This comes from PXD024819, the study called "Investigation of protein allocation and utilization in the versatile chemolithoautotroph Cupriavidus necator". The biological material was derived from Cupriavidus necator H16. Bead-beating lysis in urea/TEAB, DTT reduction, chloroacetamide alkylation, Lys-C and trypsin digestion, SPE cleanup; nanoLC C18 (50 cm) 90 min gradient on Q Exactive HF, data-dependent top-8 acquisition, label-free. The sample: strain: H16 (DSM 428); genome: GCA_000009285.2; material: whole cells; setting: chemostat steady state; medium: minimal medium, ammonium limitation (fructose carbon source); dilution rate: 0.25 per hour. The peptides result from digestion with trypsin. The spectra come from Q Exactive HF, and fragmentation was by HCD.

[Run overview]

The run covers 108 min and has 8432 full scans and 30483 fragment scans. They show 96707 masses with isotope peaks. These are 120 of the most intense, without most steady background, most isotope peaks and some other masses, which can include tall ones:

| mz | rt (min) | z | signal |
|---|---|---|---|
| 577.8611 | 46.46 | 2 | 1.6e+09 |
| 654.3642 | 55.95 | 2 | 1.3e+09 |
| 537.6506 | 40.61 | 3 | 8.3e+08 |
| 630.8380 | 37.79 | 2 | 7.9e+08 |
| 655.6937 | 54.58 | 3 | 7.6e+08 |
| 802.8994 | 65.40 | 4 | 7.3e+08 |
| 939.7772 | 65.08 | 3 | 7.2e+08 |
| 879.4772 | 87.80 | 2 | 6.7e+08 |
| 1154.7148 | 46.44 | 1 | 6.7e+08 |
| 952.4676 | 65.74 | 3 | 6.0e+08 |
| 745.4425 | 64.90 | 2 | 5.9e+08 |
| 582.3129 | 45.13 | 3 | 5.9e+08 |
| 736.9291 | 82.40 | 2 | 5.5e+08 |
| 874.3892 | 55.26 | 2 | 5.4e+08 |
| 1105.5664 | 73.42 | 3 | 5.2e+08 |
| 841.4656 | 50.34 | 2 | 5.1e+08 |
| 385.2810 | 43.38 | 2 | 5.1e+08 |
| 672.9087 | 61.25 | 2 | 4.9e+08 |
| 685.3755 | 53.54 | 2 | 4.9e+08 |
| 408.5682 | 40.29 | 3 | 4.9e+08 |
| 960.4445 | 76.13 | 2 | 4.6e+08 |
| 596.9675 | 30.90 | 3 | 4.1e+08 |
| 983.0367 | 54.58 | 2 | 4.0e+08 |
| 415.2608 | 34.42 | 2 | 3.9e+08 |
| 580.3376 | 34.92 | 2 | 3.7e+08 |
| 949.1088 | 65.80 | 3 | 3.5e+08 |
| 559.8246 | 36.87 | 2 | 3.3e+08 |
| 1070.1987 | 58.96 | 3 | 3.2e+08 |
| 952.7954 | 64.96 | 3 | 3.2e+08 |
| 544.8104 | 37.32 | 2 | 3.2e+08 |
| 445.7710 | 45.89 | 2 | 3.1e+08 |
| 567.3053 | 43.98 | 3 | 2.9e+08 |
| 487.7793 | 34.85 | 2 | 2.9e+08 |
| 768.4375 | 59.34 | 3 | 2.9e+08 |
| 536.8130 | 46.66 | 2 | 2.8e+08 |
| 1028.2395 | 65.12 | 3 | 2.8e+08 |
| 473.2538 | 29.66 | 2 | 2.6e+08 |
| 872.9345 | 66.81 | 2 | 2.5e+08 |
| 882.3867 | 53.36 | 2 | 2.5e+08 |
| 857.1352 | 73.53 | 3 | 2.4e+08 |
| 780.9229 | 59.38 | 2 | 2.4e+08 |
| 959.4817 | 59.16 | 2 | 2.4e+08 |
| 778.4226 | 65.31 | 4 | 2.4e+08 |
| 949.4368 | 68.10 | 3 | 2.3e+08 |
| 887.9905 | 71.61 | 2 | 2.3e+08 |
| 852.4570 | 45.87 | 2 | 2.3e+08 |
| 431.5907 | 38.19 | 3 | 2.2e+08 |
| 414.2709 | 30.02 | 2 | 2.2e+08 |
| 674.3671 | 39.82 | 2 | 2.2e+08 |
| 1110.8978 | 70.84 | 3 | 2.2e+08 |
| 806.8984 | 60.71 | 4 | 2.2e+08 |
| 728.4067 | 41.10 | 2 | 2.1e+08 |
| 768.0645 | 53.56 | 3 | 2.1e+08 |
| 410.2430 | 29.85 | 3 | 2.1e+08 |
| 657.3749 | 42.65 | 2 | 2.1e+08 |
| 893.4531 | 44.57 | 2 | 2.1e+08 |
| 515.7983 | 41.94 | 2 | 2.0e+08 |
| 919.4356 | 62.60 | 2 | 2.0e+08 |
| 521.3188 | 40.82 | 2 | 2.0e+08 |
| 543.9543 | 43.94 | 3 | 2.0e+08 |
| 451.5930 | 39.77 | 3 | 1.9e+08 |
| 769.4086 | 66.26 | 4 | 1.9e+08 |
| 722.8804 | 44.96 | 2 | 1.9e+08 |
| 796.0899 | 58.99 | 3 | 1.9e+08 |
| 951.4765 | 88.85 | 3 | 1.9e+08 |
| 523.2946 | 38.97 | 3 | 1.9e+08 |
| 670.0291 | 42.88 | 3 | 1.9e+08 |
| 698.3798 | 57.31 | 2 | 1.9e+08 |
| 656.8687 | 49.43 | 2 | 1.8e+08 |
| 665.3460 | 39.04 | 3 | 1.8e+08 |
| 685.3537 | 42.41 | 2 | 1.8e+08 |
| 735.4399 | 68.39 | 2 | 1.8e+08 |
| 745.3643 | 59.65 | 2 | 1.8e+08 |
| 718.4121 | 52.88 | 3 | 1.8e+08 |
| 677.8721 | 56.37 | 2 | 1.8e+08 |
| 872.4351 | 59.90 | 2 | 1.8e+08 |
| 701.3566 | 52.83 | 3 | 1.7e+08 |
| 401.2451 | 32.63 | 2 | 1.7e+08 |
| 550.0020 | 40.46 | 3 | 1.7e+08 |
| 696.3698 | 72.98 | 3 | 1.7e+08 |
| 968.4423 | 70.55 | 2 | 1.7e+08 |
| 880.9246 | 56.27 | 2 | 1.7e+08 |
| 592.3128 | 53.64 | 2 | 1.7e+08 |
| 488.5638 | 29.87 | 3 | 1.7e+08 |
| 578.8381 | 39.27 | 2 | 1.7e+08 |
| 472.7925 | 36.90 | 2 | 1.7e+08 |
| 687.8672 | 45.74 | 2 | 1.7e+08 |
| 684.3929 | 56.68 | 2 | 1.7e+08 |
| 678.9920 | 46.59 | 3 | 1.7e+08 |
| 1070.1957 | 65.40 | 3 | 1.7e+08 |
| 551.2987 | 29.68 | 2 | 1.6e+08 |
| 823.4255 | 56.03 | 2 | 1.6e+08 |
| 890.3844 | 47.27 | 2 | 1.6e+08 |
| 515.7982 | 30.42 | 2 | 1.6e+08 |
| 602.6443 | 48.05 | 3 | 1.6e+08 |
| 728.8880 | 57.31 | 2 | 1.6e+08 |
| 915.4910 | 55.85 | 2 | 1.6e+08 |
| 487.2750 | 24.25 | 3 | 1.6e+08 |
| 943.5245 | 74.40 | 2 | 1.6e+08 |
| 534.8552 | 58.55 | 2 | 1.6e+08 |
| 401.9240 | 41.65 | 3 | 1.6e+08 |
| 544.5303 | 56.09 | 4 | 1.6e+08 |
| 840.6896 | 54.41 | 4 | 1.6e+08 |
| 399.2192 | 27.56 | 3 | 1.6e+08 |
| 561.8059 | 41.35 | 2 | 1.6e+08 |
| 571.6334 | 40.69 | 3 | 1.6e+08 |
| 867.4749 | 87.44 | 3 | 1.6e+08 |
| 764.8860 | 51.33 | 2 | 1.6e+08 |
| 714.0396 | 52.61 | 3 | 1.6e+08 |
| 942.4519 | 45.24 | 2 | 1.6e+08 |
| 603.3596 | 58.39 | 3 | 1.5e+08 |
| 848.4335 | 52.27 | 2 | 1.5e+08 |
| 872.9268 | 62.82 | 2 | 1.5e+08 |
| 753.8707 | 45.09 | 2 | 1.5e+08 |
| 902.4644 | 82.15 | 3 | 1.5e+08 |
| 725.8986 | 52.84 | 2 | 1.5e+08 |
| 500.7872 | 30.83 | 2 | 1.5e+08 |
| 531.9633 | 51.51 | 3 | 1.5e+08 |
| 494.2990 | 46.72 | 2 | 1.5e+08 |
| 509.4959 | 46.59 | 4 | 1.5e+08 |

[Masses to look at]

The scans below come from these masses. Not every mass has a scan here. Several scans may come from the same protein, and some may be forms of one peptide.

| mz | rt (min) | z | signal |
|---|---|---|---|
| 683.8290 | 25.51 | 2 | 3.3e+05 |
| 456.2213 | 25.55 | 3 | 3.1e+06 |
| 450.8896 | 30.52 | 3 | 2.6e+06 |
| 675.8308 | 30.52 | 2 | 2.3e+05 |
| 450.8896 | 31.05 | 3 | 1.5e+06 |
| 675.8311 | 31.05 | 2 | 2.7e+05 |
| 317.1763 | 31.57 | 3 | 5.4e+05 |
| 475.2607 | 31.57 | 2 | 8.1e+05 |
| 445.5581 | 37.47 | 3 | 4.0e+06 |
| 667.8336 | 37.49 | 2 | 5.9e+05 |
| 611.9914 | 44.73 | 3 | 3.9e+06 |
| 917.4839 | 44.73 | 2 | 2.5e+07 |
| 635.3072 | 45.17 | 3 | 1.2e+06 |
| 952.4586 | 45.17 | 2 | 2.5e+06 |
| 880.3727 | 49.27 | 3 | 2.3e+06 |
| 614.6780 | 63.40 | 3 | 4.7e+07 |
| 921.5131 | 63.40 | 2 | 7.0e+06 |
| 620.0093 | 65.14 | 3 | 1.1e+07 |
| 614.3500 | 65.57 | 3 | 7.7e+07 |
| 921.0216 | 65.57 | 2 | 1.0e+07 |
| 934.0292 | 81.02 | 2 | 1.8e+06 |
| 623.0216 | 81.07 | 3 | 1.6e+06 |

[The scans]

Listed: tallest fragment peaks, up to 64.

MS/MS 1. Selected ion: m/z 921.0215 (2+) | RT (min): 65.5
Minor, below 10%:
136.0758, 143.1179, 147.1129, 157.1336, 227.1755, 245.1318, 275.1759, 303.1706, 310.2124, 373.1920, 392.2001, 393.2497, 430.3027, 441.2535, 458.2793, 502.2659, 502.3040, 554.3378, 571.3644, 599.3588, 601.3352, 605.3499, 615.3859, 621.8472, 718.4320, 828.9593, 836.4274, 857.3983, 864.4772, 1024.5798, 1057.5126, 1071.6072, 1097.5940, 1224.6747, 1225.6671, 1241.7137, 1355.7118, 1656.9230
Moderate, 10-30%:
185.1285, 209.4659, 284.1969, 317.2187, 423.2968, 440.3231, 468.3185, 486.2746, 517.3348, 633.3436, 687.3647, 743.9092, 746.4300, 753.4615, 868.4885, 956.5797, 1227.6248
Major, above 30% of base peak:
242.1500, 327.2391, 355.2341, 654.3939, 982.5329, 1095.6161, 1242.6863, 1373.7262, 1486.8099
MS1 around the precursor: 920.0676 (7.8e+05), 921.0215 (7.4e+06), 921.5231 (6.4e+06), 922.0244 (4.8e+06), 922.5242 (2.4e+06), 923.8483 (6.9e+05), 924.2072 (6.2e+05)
Candidate peptides:
1. IAGLLMFINDVHSLGLK: 99%
Explained peaks: 147.1129 y1 +K, 317.2187 y3 +GL, 430.3027 y4 +L, 517.3348 y5 +S, 654.3939 y6 +H, 753.4615 y7 +V, 868.4885 y8 +D, 982.5329 y9 +N, 1095.6161 y10 +I, 1242.6863 y11 +F, 621.8472 y11(2+), 1373.7262 y12 +M, 687.3647 y12(2+), 1486.8099 y13 +L, 743.9092 y13(2+), 1656.9230 y15 +GL, 828.9593 y15(2+), 864.4772 y16(2+) +A, 185.1285 b2 +IA, 242.1500 b3 +G, 355.2341 b4 +L, 468.3185 b5 +L, 599.3588 b6 +M, 746.4300 b7 +F, 1224.6747 y11-18, 1225.6671 y11-17, 1355.7118 y12-18, 157.1336 a2, 327.2391 a4, 440.3231 a5, 571.3644 a6, 718.4320 a7, 227.1755 int LL, 245.1318 int LM, 284.1969 int GLL, 392.2001 int LMF

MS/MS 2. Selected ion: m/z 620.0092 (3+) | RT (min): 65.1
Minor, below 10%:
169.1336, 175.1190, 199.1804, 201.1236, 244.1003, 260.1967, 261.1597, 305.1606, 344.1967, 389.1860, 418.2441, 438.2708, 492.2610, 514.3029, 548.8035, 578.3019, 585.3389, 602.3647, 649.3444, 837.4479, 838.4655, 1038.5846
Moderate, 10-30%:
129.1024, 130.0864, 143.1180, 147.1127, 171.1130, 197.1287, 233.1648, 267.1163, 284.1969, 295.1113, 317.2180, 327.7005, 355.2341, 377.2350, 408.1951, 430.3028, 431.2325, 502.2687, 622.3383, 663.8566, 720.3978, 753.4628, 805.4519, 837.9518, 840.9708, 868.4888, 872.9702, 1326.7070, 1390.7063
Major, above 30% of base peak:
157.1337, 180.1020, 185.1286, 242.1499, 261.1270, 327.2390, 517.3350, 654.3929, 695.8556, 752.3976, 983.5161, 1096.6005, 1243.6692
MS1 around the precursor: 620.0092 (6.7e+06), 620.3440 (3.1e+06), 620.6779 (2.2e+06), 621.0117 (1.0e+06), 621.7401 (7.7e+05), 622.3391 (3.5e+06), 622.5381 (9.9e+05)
Against scan 1, the neutral mass is about 16.98 Da heavier. Shared peaks include that scan's b4, y1, y3, y4, y5, y6, y7 and y8. Shifted by that mass, divided by the ion's charge: that scan's y12 to 1390.7063, y12(2+) to 695.8556, y13(2+) to 752.3976, y15(2+) to 837.4479, y16(2+) to 872.9702.
Candidate peptides:
1. IAGLLM[Oxidation]FIN[Deamidated]DVHSLGLK: 99%
Explained peaks: 147.1127 y1 +K, 260.1967 y2 +L, 317.2180 y3 +G, 430.3028 y4 +L, 517.3350 y5 +S, 654.3929 y6 +H, 327.7005 y6(2+), 753.4628 y7 +V, 377.2350 y7(2+), 868.4888 y8 +D, 983.5161 y9 +N[Deamidated], 492.2610 y9(2+), 1096.6005 y10 +I, 548.8035 y10(2+), 1243.6692 y11 +F, 622.3383 y11(2+), 1390.7063 y12 +M[Oxidation], 695.8556 y12(2+), 752.3976 y13(2+) +L, 837.4479 y15(2+) +GL, 872.9702 y16(2+) +A, 185.1286 b2 +IA, 242.1499 b3 +G, 355.2341 b4 +L, 129.1024 y1-18, 130.0864 y1-17, 1326.7070 y12-64, 663.8566 y12-64(2+), 720.3978 y13-64(2+), 805.4519 y15-64(2+), 840.9708 y16-64(2+), 157.1337 a2, 327.2390 a4, 143.1180 int GL-28, 171.1130 int GL, 201.1236 int SL, 233.1648 int FI-28, 261.1270 int LM[Oxidation], 261.1597 int FI, 267.1163 int M[Oxidation]F-28, 284.1969 int GLL, 295.1113 int M[Oxidation]F, 408.1951 int LM[Oxidation]F, 431.2325 int GLLM[Oxidation], 837.9518 y15(2+) M+1

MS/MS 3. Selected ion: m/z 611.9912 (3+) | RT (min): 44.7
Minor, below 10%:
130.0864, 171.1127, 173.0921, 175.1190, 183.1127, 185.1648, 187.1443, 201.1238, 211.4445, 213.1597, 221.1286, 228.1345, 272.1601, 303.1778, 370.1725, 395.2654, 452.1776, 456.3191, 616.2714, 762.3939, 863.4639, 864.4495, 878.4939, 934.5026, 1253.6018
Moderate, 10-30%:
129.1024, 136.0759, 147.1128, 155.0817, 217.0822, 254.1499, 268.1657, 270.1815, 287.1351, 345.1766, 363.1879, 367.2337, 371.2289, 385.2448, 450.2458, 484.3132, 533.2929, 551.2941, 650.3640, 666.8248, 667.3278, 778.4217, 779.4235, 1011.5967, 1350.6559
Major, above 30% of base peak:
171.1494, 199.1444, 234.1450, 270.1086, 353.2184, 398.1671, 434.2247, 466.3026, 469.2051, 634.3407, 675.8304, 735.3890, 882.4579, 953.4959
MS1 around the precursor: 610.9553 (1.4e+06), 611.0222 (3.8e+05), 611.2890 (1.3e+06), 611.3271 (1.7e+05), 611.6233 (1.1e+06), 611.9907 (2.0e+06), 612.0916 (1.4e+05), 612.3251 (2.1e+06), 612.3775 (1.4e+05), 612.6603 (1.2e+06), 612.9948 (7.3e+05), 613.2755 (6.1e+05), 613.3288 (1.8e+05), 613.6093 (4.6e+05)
Candidate peptides:
1. VVATIPGDQAFTTVAESK: 99%
Explained peaks: 147.1128 y1 +K, 234.1450 y2 +S, 363.1879 y3 +E, 434.2247 y4 +A, 533.2929 y5 +V, 634.3407 y6 +T, 735.3890 y7 +T, 882.4579 y8 +F, 953.4959 y9 +A, 1253.6018 y12 +GDQ, 1350.6559 y13 +P, 675.8304 y13(2+), 199.1444 b2 +VV, 270.1815 b3 +A, 371.2289 b4 +T, 484.3132 b5 +I, 129.1024 y1-18, 130.0864 y1-17, 345.1766 y3-18, 173.0921 y3-18(2+), 666.8248 y13-18(2+), 353.2184 b4-18, 466.3026 b5-18, 863.4639 b9-18, 864.4495 b9-17, 934.5026 b10-18, 171.1494 a2, 456.3191 a5, 155.0817 int PG, 171.1127 int VA, 183.1127 int TV-18, 201.1238 int TV, 254.1499 int VAT-18, 268.1657 int IPG, 270.1086 int PGD, 272.1601 int VAT, 385.2448 int VATI, 398.1671 int PGDQ, 469.2051 int PGDQA, 616.2714 int PGDQAF, 667.3278 y13-18(2+) M+1
Probably mixed in: TDETDGYTAVQVTFGAR (3+), giving 175.1190 y1, 217.0822 b2, 303.1778 y3, 450.2458 y4, 551.2941 y5, 650.3640 y6, 778.4217 y7

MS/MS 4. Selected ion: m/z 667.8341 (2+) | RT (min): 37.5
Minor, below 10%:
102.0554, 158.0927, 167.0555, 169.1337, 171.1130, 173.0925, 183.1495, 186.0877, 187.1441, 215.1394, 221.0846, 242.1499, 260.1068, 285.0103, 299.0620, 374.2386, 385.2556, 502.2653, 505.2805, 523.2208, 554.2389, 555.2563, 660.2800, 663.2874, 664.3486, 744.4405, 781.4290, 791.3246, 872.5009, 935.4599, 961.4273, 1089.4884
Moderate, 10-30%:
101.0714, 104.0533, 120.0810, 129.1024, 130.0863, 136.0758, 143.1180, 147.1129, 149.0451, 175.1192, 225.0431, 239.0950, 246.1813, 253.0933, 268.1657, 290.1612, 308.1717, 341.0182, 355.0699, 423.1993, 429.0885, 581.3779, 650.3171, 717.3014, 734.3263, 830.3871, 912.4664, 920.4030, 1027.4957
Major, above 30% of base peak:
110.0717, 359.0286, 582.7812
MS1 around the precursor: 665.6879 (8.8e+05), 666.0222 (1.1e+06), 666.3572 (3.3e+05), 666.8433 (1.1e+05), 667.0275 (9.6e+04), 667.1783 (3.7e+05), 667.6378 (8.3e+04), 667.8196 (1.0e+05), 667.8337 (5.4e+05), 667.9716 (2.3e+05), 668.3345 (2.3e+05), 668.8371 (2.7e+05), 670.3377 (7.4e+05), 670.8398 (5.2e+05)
Candidate peptides:
1. GIHDMYLMQVK: 99%
Explained peaks: 147.1129 y1 +K, 246.1813 y2 +V, 374.2386 y3 +Q, 505.2805 y4 +M, 781.4290 y6 +YL, 912.4664 y7 +M, 1027.4957 y8 +D, 582.7812 y9(2+) +H, 171.1130 b2 +GI, 308.1717 b3 +H, 423.1993 b4 +D, 554.2389 b5 +M, 717.3014 b6 +Y, 830.3871 b7 +L, 961.4273 b8 +M, 1089.4884 b9 +Q, 129.1024 y1-18, 130.0863 y1-17, 290.1612 b3-18, 143.1180 a2, 253.0933 int HD, 260.1068 int MQ, 523.2208 int DMYL, 101.0714 Imm-Q, 104.0533 Imm-M, 110.0717 Imm-H, 136.0758 Imm-Y
Probably mixed in: HLAGM[Oxidation]ASEGMEGAYPVPLR (3+), giving 175.1192 y1, 385.2556 y3, 581.3779 y5, 744.4405 y6, 872.5009 y8

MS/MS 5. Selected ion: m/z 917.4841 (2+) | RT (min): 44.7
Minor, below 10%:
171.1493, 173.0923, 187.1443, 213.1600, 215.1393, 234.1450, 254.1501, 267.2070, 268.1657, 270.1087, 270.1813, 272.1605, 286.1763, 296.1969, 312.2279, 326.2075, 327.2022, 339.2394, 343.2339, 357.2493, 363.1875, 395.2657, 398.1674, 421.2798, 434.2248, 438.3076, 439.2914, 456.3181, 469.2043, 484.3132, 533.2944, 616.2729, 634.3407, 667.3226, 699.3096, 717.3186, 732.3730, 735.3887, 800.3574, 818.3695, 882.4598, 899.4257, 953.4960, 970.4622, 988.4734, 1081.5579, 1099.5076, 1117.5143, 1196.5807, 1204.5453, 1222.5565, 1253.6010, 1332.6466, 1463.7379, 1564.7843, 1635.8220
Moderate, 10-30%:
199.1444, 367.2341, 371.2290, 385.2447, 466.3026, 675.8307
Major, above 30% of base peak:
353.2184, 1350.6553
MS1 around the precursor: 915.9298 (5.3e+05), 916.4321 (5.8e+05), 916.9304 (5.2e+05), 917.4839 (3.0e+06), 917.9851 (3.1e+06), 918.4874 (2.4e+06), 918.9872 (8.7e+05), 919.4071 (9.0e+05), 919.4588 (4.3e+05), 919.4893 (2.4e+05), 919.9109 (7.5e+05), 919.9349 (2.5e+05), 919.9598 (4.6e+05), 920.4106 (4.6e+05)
Same neutral mass as scan 3, in a different charge state and at about the same time. The peaks in common include scan 3's y5, y6, y7, y8, y9, y12, y13 and y13(2+).
Candidate peptides:
1. VVATIPGDQAFTTVAESK: 99%
Explained peaks: 234.1450 y2 +SK, 363.1875 y3 +E, 434.2248 y4 +A, 533.2944 y5 +V, 634.3407 y6 +T, 735.3887 y7 +T, 882.4598 y8 +F, 953.4960 y9 +A, 1081.5579 y10 +Q, 1196.5807 y11 +D, 1253.6010 y12 +G, 1350.6553 y13 +P, 675.8307 y13(2+), 1463.7379 y14 +I, 732.3730 y14(2+), 1564.7843 y15 +T, 1635.8220 y16 +A, 199.1444 b2 +VV, 270.1813 b3 +A, 371.2290 b4 +T, 484.3132 b5 +I, 1332.6466 y13-18, 667.3226 y13-17(2+), 353.2184 b4-18, 466.3026 b5-18, 171.1493 a2, 343.2339 a4, 456.3181 a5, 173.0923 int AT, 187.1443 int TI-28, 215.1393 int TI, 254.1501 int VAT-18, 268.1657 int IPG, 270.1087 int PGD, 272.1605 int VAT, 286.1763 int ATI, 385.2447 int VATI, 398.1674 int PGDQ, 469.2043 int PGDQA, 616.2729 int PGDQAF

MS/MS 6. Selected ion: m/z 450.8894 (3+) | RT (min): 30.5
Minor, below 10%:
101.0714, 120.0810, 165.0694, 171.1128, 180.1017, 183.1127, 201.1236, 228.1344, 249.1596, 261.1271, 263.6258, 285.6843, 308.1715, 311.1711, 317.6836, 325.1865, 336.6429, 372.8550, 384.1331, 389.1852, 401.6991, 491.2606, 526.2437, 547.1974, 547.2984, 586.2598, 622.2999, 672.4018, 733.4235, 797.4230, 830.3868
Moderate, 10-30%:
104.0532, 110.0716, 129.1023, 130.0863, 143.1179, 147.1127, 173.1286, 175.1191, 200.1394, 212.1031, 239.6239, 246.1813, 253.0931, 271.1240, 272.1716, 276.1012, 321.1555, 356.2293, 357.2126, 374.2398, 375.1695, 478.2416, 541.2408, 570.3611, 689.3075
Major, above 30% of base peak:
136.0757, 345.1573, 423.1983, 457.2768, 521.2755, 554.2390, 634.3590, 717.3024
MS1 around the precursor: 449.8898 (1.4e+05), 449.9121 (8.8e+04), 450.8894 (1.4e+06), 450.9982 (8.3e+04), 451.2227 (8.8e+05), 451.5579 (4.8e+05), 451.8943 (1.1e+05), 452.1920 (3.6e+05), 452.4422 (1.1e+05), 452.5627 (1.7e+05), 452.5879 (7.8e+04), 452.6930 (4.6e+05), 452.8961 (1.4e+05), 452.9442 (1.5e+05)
Against scan 4, this peptide measures about 15.99 Da heavier. The peaks in common include that scan's b3, b4, b5, b6, b7, y1, y2 and y3. Moved by the same mass: that scan's y4 to 521.2755, y6 to 797.4230.
Candidate peptides:
1. GIHDMYLM[Oxidation]QVK: 99%
Explained peaks: 147.1127 y1 +K, 246.1813 y2 +V, 374.2398 y3 +Q, 521.2755 y4 +M[Oxidation], 634.3590 y5 +L, 317.6836 y5(2+), 797.4230 y6 +Y, 171.1128 b2 +GI, 308.1715 b3 +H, 423.1983 b4 +D, 212.1031 b4(2+), 554.2390 b5 +M, 717.3024 b6 +Y, 830.3868 b7 +L, 129.1023 y1-18, 130.0863 y1-17, 356.2293 y3-18, 357.2126 y3-17, 457.2768 y4-64, 570.3611 y5-64, 285.6843 y5-64(2+), 733.4235 y6-64, 143.1179 a2, 526.2437 a5, 689.3075 a6, 200.1394 int QV-28, 228.1344 int QV, 253.0931 int HD, 261.1271 int LM[Oxidation], 276.1012 int M[Oxidation]Q, 375.1695 int M[Oxidation]QV, 384.1331 int HDM, 389.1852 int LM[Oxidation]Q, 547.1974 int HDMY, 101.0714 Imm-Q, 104.0532 Imm-M, 110.0716 Imm-H, 136.0757 Imm-Y

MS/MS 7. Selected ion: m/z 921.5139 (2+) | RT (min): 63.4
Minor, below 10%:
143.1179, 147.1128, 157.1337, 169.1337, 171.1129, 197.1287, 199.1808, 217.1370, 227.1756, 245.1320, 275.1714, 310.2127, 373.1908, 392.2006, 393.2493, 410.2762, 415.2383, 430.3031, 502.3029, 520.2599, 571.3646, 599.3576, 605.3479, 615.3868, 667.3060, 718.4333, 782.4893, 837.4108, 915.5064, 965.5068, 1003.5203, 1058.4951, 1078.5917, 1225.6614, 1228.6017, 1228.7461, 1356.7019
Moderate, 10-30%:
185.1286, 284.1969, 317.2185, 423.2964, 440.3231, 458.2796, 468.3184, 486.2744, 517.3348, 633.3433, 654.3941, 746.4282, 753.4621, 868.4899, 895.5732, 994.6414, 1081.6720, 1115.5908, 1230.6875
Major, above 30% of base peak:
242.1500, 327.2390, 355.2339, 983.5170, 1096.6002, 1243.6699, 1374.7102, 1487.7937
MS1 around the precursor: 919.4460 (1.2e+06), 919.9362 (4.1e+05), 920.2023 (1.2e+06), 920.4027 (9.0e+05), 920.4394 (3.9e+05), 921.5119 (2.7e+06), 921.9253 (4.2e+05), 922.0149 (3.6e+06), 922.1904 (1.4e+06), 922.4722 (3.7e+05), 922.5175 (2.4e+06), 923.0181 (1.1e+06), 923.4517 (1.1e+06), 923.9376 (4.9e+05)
Against scan 1, the neutral mass is about 0.98 Da heavier. Shared peaks include scan 1's b7, y1, y3, y4, y5, y6, y7 and y8. Shifted by that mass: that scan's y9 to 983.5170, y10 to 1096.6002, y11 to 1243.6699, y12 to 1374.7102, y13 to 1487.7937.
Candidate peptides:
1. IAGLLMFIN[Deamidated]DVHSLGLK: 99%
Explained peaks: 147.1128 y1 +K, 317.2185 y3 +GL, 430.3031 y4 +L, 517.3348 y5 +S, 654.3941 y6 +H, 753.4621 y7 +V, 868.4899 y8 +D, 983.5170 y9 +N[Deamidated], 1096.6002 y10 +I, 1243.6699 y11 +F, 1374.7102 y12 +M, 1487.7937 y13 +L, 185.1286 b2 +IA, 242.1500 b3 +G, 355.2339 b4 +L, 468.3184 b5 +L, 599.3576 b6 +M, 746.4282 b7 +F, 965.5068 y9-18, 1078.5917 y10-18, 1225.6614 y11-18, 1356.7019 y12-18, 157.1337 a2, 327.2390 a4, 440.3231 a5, 571.3646 a6, 718.4333 a7, 143.1179 int GL-28, 171.1129 int GL, 199.1808 int LL-28, 217.1370 int LM-28, 227.1756 int LL, 245.1320 int LM, 284.1969 int GLL, 392.2006 int LMF, 415.2383 int GLLM

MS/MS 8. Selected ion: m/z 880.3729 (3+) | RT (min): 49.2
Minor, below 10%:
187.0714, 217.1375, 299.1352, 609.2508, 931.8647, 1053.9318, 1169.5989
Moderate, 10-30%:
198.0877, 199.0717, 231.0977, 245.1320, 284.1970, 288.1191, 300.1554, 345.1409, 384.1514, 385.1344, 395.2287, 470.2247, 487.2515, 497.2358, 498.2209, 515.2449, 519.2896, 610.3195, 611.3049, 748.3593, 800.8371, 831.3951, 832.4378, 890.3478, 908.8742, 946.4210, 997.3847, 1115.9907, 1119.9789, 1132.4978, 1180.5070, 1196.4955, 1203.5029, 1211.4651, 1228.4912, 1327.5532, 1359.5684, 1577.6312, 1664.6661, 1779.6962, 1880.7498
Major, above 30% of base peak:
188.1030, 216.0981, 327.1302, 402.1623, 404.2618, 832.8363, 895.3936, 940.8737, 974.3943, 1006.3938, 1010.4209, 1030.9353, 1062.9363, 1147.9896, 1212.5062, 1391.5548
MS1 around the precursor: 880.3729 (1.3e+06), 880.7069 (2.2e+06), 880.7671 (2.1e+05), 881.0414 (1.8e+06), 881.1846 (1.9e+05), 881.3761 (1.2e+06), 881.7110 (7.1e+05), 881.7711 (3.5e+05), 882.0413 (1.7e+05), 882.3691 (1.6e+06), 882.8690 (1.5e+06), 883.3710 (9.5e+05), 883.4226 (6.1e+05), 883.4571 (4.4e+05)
Candidate peptides:
1. NTEGLLMTDSWYW[Dioxidation]DM[Oxidation]NDDTRK: 85%
2. something else: 15%
Explained peaks: 404.2618 y3 +TRK, 519.2896 y4 +D, 748.3593 y6 +ND, 895.3936 y7 +M[Oxidation], 1010.4209 y8 +D, 1228.4912 y9 +W[Dioxidation], 1391.5548 y10 +Y, 1577.6312 y11 +W, 1664.6661 y12 +S, 832.8363 y12(2+), 1779.6962 y13 +D, 890.3478 y13(2+), 1880.7498 y14 +T, 940.8737 y14(2+), 1006.3938 y15(2+) +M, 1062.9363 y16(2+) +L, 1147.9896 y18(2+) +GL, 1212.5062 y19(2+) +E, 216.0981 b2 +NT, 345.1409 b3 +E, 402.1623 b4 +G, 515.2449 b5 +L, 831.3951 y7-64, 946.4210 y8-64, 1211.4651 y9-17, 1327.5532 y10-64, 800.8371 y12-64(2+), 908.8742 y14-64(2+), 931.8647 y14-18(2+), 974.3943 y15-64(2+), 997.3847 y15-18(2+), 1030.9353 y16-64(2+), 1053.9318 y16-18(2+), 1115.9907 y18-64(2+), 1180.5070 y19-64(2+), 1203.5029 y19-18(2+), 198.0877 b2-18, 199.0717 b2-17, 327.1302 b3-18, 384.1514 b4-18, 385.1344 b4-17, 497.2358 b5-18, 498.2209 b5-17, 610.3195 b6-18, 611.3049 b6-17, 188.1030 a2, 487.2515 a5, 187.0714 int EG, 217.1375 int LM-28, 231.0977 int TE, 245.1320 int LM, 284.1970 int GLL, 288.1191 int TEG, 300.1554 int EGL

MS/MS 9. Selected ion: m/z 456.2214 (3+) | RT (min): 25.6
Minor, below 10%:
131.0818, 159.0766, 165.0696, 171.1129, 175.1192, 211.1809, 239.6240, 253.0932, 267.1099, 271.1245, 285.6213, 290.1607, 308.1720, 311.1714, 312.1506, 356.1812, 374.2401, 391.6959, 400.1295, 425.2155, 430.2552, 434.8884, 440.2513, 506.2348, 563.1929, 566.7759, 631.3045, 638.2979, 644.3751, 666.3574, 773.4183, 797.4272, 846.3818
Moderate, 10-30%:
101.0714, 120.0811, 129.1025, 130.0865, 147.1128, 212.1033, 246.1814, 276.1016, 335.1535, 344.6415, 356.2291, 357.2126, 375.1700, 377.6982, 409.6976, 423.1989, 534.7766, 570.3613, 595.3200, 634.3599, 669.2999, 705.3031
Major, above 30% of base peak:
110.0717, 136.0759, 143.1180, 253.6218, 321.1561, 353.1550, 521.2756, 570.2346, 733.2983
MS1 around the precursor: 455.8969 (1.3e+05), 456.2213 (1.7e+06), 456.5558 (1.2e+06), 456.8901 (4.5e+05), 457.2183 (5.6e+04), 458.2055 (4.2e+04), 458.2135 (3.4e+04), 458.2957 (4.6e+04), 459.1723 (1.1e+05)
Against scan 6, this peptide measures about 16.00 Da heavier. The peaks in common include that scan's b4, b4(2+), y1, y2, y3, y4, y5 and y6. Shifted by that mass: that scan's b5 to 570.2346, b6 to 733.2983, b7 to 846.3818.
Candidate peptides:
1. GIHDM[Oxidation]YLM[Oxidation]QVK: 99%
Explained peaks: 147.1128 y1 +K, 246.1814 y2 +V, 374.2401 y3 +Q, 521.2756 y4 +M[Oxidation], 634.3599 y5 +L, 797.4272 y6 +Y, 171.1129 b2 +GI, 308.1720 b3 +H, 423.1989 b4 +D, 212.1033 b4(2+), 570.2346 b5 +M[Oxidation], 285.6213 b5(2+), 733.2983 b6 +Y, 846.3818 b7 +L, 129.1025 y1-18, 130.0865 y1-17, 356.2291 y3-18, 357.2126 y3-17, 570.3613 y5-64, 290.1607 b3-18, 506.2348 b5-64, 669.2999 b6-64, 143.1180 a2, 705.3031 a6, 434.8884 p-64(3+), 253.0932 int HD, 276.1016 int M[Oxidation]Q, 375.1700 int M[Oxidation]QV, 400.1295 int HDM[Oxidation], 563.1929 int HDM[Oxidation]Y, 101.0714 Imm-Q, 110.0717 Imm-H, 136.0759 Imm-Y

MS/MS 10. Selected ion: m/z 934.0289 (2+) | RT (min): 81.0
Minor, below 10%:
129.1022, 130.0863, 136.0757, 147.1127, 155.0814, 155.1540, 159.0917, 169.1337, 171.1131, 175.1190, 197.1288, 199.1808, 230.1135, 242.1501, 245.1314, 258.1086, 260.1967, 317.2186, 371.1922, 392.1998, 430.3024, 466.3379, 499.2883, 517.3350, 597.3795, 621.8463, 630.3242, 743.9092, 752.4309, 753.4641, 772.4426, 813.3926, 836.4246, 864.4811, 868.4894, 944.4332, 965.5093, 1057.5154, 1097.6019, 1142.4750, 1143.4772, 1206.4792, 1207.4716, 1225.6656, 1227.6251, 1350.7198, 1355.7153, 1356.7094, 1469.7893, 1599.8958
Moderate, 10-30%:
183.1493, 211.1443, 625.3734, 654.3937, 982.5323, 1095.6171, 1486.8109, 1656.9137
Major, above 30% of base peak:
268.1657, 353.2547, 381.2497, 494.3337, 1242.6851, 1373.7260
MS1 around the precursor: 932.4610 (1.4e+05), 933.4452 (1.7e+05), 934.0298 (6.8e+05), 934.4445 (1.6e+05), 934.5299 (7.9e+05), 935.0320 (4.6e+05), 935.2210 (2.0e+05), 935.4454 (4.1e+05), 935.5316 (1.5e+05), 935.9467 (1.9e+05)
Relative to scan 1, this peptide measures about 26.01 Da heavier. The peaks in common include that scan's y10, y11, y11(2+), y12, y13, y13(2+), y15 and y16(2+). Shifted by that mass: that scan's b2 to 211.1443, b3 to 268.1657, b4 to 381.2497, b5 to 494.3337, b6 to 625.3734.
Candidate peptides:
1. [Delta:H(2)C(2)]-IAGLLMFINDVHSLGLK: 90%
Explained peaks: 147.1127 y1 +K, 260.1967 y2 +L, 317.2186 y3 +G, 430.3024 y4 +L, 517.3350 y5 +S, 654.3937 y6 +H, 753.4641 y7 +V, 868.4894 y8 +D, 982.5323 y9 +N, 1095.6171 y10 +I, 1242.6851 y11 +F, 621.8463 y11(2+), 1373.7260 y12 +M, 1486.8109 y13 +L, 743.9092 y13(2+), 1599.8958 y14 +L, 1656.9137 y15 +G, 864.4811 y16(2+) +A, 211.1443 b2 +[Delta:H(2)C(2)]-IA, 268.1657 b3 +G, 381.2497 b4 +L, 494.3337 b5 +L, 625.3734 b6 +M, 772.4426 b7 +F, 1350.7198 b12, 129.1022 y1-18, 130.0863 y1-17, 965.5093 y9-17, 1225.6656 y11-17, 1355.7153 y12-18, 1356.7094 y12-17, 1469.7893 y13-17, 183.1493 a2, 353.2547 a4, 466.3379 a5, 597.3795 a6, 171.1131 int GL, 242.1501 int AGL, 245.1314 int LM, 392.1998 int LMF

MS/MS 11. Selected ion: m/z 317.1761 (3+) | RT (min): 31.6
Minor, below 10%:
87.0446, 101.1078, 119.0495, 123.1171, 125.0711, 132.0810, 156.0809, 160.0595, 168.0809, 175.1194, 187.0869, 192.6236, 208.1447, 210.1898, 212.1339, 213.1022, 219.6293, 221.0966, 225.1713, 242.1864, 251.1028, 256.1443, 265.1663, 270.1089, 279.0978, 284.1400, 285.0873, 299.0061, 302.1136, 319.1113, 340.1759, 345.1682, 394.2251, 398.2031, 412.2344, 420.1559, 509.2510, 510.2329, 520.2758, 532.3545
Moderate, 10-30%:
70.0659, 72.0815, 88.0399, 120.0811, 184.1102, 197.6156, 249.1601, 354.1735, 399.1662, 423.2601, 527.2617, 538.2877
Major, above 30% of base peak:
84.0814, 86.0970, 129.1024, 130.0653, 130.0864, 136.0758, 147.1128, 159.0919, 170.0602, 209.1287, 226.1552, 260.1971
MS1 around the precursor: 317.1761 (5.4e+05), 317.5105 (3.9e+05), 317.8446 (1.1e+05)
Candidate peptides:
1. KPWDYLK: 99%
Explained peaks: 147.1128 y1 +K, 260.1971 y2 +L, 423.2601 y3 +Y, 212.1339 y3(2+), 538.2877 y4 +D, 226.1552 b2 +KP, 412.2344 b3 +W, 527.2617 b4 +D, 129.1024 y1-18, 130.0864 y1-17, 242.1864 y2-18, 520.2758 y4-18, 354.1735 y5-17(2+), 208.1447 b2-18, 209.1287 b2-17, 394.2251 b3-18, 197.6156 b3-18(2+), 509.2510 b4-18, 510.2329 b4-17, 101.1078 a1, 251.1028 int DY-28, 256.1443 int PW-28, 279.0978 int DY, 284.1400 int PW, 302.1136 int WD, 399.1662 int PWD, 70.0659 Imm-P, 84.0814 Imm-K-17, 86.0970 Imm-L/I, 88.0399 Imm-D, 136.0758 Imm-Y, 159.0919 Imm-W

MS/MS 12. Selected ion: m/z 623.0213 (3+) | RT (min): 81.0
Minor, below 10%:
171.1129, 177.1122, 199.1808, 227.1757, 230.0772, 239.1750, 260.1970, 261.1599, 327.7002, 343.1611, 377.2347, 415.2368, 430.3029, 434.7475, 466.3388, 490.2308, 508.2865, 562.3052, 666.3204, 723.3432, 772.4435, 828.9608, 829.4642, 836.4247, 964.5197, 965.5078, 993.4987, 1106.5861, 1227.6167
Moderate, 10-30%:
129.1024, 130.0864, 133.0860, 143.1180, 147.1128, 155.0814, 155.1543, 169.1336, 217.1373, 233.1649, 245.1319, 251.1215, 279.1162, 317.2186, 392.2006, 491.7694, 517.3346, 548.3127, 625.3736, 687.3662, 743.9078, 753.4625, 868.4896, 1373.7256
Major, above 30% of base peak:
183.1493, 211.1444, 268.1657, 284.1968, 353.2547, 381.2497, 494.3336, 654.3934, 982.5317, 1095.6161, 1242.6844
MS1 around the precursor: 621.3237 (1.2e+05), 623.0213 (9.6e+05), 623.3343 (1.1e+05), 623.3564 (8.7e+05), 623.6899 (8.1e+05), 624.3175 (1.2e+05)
The same neutral mass as scan 10, at another charge and at about the same time. Shared peaks include that scan's y6, y7, y8, y9, y10, y11, y12 and y13(2+).
Candidate peptides:
1. [Delta:H(2)C(2)]-IAGLLMFINDVHSLGLK: 90%
Explained peaks: 147.1128 y1 +K, 260.1970 y2 +L, 317.2186 y3 +G, 430.3029 y4 +L, 517.3346 y5 +S, 654.3934 y6 +H, 327.7002 y6(2+), 753.4625 y7 +V, 377.2347 y7(2+), 868.4896 y8 +D, 434.7475 y8(2+), 982.5317 y9 +N, 491.7694 y9(2+), 1095.6161 y10 +I, 548.3127 y10(2+), 1242.6844 y11 +F, 1373.7256 y12 +M, 687.3662 y12(2+), 743.9078 y13(2+) +L, 828.9608 y15(2+) +GL, 211.1444 b2 +[Delta:H(2)C(2)]-IA, 268.1657 b3 +G, 381.2497 b4 +L, 494.3336 b5 +L, 625.3736 b6 +M, 772.4435 b7 +F, 129.1024 y1-18, 130.0864 y1-17, 964.5197 y9-18, 965.5078 y9-17, 183.1493 a2, 353.2547 a4, 466.3388 a5, 143.1180 int GL-28, 171.1129 int GL, 199.1808 int LL-28, 217.1373 int LM-28, 227.1757 int LL, 230.0772 int ND, 233.1649 int FI-28, 245.1319 int LM, 251.1215 int MF-28, 261.1599 int FI, 279.1162 int MF, 284.1968 int GLL, 343.1611 int IND, 392.2006 int LMF, 415.2368 int GLLM, 490.2308 int FIND, 829.4642 y15(2+) M+1

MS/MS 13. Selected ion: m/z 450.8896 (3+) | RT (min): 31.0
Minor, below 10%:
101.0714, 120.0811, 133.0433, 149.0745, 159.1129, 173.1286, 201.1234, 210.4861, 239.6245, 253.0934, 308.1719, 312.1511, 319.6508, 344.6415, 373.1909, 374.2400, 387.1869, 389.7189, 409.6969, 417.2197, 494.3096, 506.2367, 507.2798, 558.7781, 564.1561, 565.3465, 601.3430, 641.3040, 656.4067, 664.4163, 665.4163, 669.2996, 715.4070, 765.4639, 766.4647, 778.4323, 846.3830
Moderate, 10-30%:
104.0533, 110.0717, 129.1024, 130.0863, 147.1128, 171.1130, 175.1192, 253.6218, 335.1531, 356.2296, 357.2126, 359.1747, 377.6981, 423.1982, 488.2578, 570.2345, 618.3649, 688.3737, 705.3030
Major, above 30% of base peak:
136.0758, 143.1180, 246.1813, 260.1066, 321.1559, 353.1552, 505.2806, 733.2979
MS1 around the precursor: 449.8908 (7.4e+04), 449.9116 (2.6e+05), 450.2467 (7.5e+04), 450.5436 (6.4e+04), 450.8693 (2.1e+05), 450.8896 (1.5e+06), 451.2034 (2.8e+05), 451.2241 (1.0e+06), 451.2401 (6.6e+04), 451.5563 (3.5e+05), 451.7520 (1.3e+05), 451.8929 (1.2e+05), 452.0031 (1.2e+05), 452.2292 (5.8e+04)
Same precursor as scan 6. A modification may sit on another residue here, which would move the fragments between the two sites. The peaks in common include that scan's b2, b3, b4, y1, y2 and y3.
Candidate peptides:
1. GIHDM[Oxidation]YLMQVK: 99%
Explained peaks: 147.1128 y1 +K, 246.1813 y2 +V, 374.2400 y3 +Q, 505.2806 y4 +M, 618.3649 y5 +L, 171.1130 b2 +GI, 308.1719 b3 +H, 423.1982 b4 +D, 570.2345 b5 +M[Oxidation], 733.2979 b6 +Y, 846.3830 b7 +L, 129.1024 y1-18, 130.0863 y1-17, 356.2296 y3-18, 357.2126 y3-17, 488.2578 y4-17, 601.3430 y5-17, 506.2367 b5-64, 669.2996 b6-64, 143.1180 a2, 705.3030 a6, 253.0934 int HD, 260.1066 int MQ, 359.1747 int MQV, 373.1909 int LMQ, 101.0714 Imm-Q, 104.0533 Imm-M, 110.0717 Imm-H, 136.0758 Imm-Y

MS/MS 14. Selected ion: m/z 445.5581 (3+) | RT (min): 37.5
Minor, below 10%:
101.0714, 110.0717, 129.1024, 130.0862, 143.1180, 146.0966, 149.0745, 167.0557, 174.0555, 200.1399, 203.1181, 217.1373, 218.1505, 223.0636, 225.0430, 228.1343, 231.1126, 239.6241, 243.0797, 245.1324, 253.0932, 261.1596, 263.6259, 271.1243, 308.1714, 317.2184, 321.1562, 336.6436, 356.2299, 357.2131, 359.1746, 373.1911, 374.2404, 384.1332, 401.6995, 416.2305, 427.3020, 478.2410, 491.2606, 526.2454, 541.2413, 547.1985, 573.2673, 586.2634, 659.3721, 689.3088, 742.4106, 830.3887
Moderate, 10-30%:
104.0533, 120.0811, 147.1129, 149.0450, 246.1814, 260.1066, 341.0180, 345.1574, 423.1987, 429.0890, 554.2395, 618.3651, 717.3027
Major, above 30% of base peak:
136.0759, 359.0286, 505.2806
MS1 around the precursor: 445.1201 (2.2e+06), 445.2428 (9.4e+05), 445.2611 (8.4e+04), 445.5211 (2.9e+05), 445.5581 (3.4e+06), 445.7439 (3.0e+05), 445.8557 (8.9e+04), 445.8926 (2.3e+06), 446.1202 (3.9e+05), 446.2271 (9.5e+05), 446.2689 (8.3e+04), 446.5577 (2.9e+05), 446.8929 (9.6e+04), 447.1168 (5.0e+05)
Same neutral mass as scan 4, in a different charge state and at about the same time. Recurring here: scan 4's b4, b5, b6, b7, y1, y2, y3 and y4.
Candidate peptides:
1. GIHDMYLMQVK: 99%
Explained peaks: 147.1129 y1 +K, 246.1814 y2 +V, 374.2404 y3 +Q, 505.2806 y4 +M, 618.3651 y5 +L, 308.1714 b3 +GIH, 423.1987 b4 +D, 554.2395 b5 +M, 717.3027 b6 +Y, 830.3887 b7 +L, 129.1024 y1-18, 130.0862 y1-17, 356.2299 y3-18, 357.2131 y3-17, 586.2634 b10-17(2+), 143.1180 a2, 526.2454 a5, 689.3088 a6, 359.1746 int MQV, 373.1911 int LMQ, 384.1332 int HDM, 547.1985 int HDMY, 101.0714 Imm-Q, 104.0533 Imm-M, 110.0717 Imm-H, 136.0759 Imm-Y

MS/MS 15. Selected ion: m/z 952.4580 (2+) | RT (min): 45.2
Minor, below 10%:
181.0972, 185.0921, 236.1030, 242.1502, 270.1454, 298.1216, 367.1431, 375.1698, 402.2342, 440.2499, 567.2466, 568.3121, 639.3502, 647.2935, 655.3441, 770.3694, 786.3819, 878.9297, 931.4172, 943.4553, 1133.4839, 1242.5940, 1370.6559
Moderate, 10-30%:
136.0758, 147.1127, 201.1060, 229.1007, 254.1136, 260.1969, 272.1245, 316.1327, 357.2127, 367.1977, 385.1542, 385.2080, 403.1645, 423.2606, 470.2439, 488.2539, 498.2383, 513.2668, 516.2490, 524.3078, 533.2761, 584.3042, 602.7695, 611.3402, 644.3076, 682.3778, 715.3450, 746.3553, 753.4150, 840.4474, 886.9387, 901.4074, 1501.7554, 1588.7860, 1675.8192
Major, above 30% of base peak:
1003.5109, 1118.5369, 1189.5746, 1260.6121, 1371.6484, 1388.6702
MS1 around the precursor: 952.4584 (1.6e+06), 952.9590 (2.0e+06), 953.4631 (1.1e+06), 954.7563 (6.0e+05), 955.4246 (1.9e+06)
Candidate peptides:
1. MPSSLQAADYSAASTYLK: 99%
Explained peaks: 147.1127 y1 +K, 260.1969 y2 +L, 423.2606 y3 +Y, 524.3078 y4 +T, 611.3402 y5 +S, 682.3778 y6 +A, 753.4150 y7 +A, 840.4474 y8 +S, 1003.5109 y9 +Y, 1118.5369 y10 +D, 1189.5746 y11 +A, 1260.6121 y12 +A, 1388.6702 y13 +Q, 1501.7554 y14 +L, 1588.7860 y15 +S, 1675.8192 y16 +S, 886.9387 y17(2+) +P, 229.1007 b2 +MP, 316.1327 b3 +S, 403.1645 b4 +S, 516.2490 b5 +L, 644.3076 b6 +Q, 715.3450 b7 +A, 786.3819 b8 +A, 901.4074 b9 +D, 1242.5940 y12-18, 1370.6559 y13-18, 1371.6484 y13-17, 298.1216 b3-18, 385.1542 b4-18, 498.2383 b5-18, 1133.4839 b11-18, 201.1060 a2, 375.1698 a4, 488.2539 a5, 943.4553 p-18(2+), 185.0921 int PS, 242.1502 int LQ, 254.1136 int PSS-18, 272.1245 int PSS, 385.2080 int PSSL, 513.2668 int PSSLQ, 584.3042 int PSSLQA, 136.0758 Imm-Y

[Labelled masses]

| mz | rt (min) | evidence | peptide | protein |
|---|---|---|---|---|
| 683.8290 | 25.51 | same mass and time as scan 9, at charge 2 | GIHDM[Oxidation]YLM[Oxidation]QVK | ABC transporter substrate-binding protein (Q0K5K4) |
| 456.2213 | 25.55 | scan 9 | GIHDM[Oxidation]YLM[Oxidation]QVK | ABC transporter substrate-binding protein (Q0K5K4) |
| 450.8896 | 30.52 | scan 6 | GIHDMYLM[Oxidation]QVK | ABC transporter substrate-binding protein (Q0K5K4) |
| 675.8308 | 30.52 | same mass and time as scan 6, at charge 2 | GIHDMYLM[Oxidation]QVK | ABC transporter substrate-binding protein (Q0K5K4) |
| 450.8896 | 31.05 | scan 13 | GIHDM[Oxidation]YLMQVK | ABC transporter substrate-binding protein (Q0K5K4) |
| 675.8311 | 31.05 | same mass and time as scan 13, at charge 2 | GIHDM[Oxidation]YLMQVK | ABC transporter substrate-binding protein (Q0K5K4) |
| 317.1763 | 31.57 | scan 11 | KPWDYLK | ABC transporter substrate-binding protein (Q0K5K4) |
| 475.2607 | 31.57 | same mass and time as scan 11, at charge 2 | KPWDYLK | ABC transporter substrate-binding protein (Q0K5K4) |
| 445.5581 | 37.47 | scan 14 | GIHDMYLMQVK | ABC transporter substrate-binding protein (Q0K5K4) |
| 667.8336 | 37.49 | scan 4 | GIHDMYLMQVK | ABC transporter substrate-binding protein (Q0K5K4) |
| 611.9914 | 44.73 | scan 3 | VVATIPGDQAFTTVAESK | ABC transporter substrate-binding protein (Q0K5K4) |
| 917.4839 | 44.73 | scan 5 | VVATIPGDQAFTTVAESK | ABC transporter substrate-binding protein (Q0K5K4) |
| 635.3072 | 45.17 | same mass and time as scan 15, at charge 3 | MPSSLQAADYSAASTYLK | ABC transporter substrate-binding protein (Q0K5K4) |
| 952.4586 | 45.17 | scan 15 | MPSSLQAADYSAASTYLK | ABC transporter substrate-binding protein (Q0K5K4) |
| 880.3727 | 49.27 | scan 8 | NTEGLLMTDSWYW[Dioxidation]DM[Oxidation]NDDTRK | ABC transporter substrate-binding protein (Q0K5K4) |
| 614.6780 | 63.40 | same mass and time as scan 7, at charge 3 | IAGLLMFIN[Deamidated]DVHSLGLK | ABC transporter substrate-binding protein (Q0K5K4) |
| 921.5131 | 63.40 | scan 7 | IAGLLMFIN[Deamidated]DVHSLGLK | ABC transporter substrate-binding protein (Q0K5K4) |
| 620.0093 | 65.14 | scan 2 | IAGLLM[Oxidation]FIN[Deamidated]DVHSLGLK | ABC transporter substrate-binding protein (Q0K5K4) |
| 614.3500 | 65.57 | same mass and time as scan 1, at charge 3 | IAGLLMFINDVHSLGLK | ABC transporter substrate-binding protein (Q0K5K4) |
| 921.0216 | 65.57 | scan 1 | IAGLLMFINDVHSLGLK | ABC transporter substrate-binding protein (Q0K5K4) |
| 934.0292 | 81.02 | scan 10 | [Delta:H(2)C(2)]-IAGLLMFINDVHSLGLK | ABC transporter substrate-binding protein (Q0K5K4) |
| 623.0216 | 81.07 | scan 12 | [Delta:H(2)C(2)]-IAGLLMFINDVHSLGLK | ABC transporter substrate-binding protein (Q0K5K4) |

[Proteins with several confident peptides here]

- Scans 1, 2, 3, 4, 5, 6, 7, 8, 9, 10, 11, 12, 13, 14 and 15: 6 peptides of ABC transporter substrate-binding protein (H16_A3660, Q0K5K4). These scans cover residues 252-289, 301-318, 355-365 and 372-396 of its 402 residues.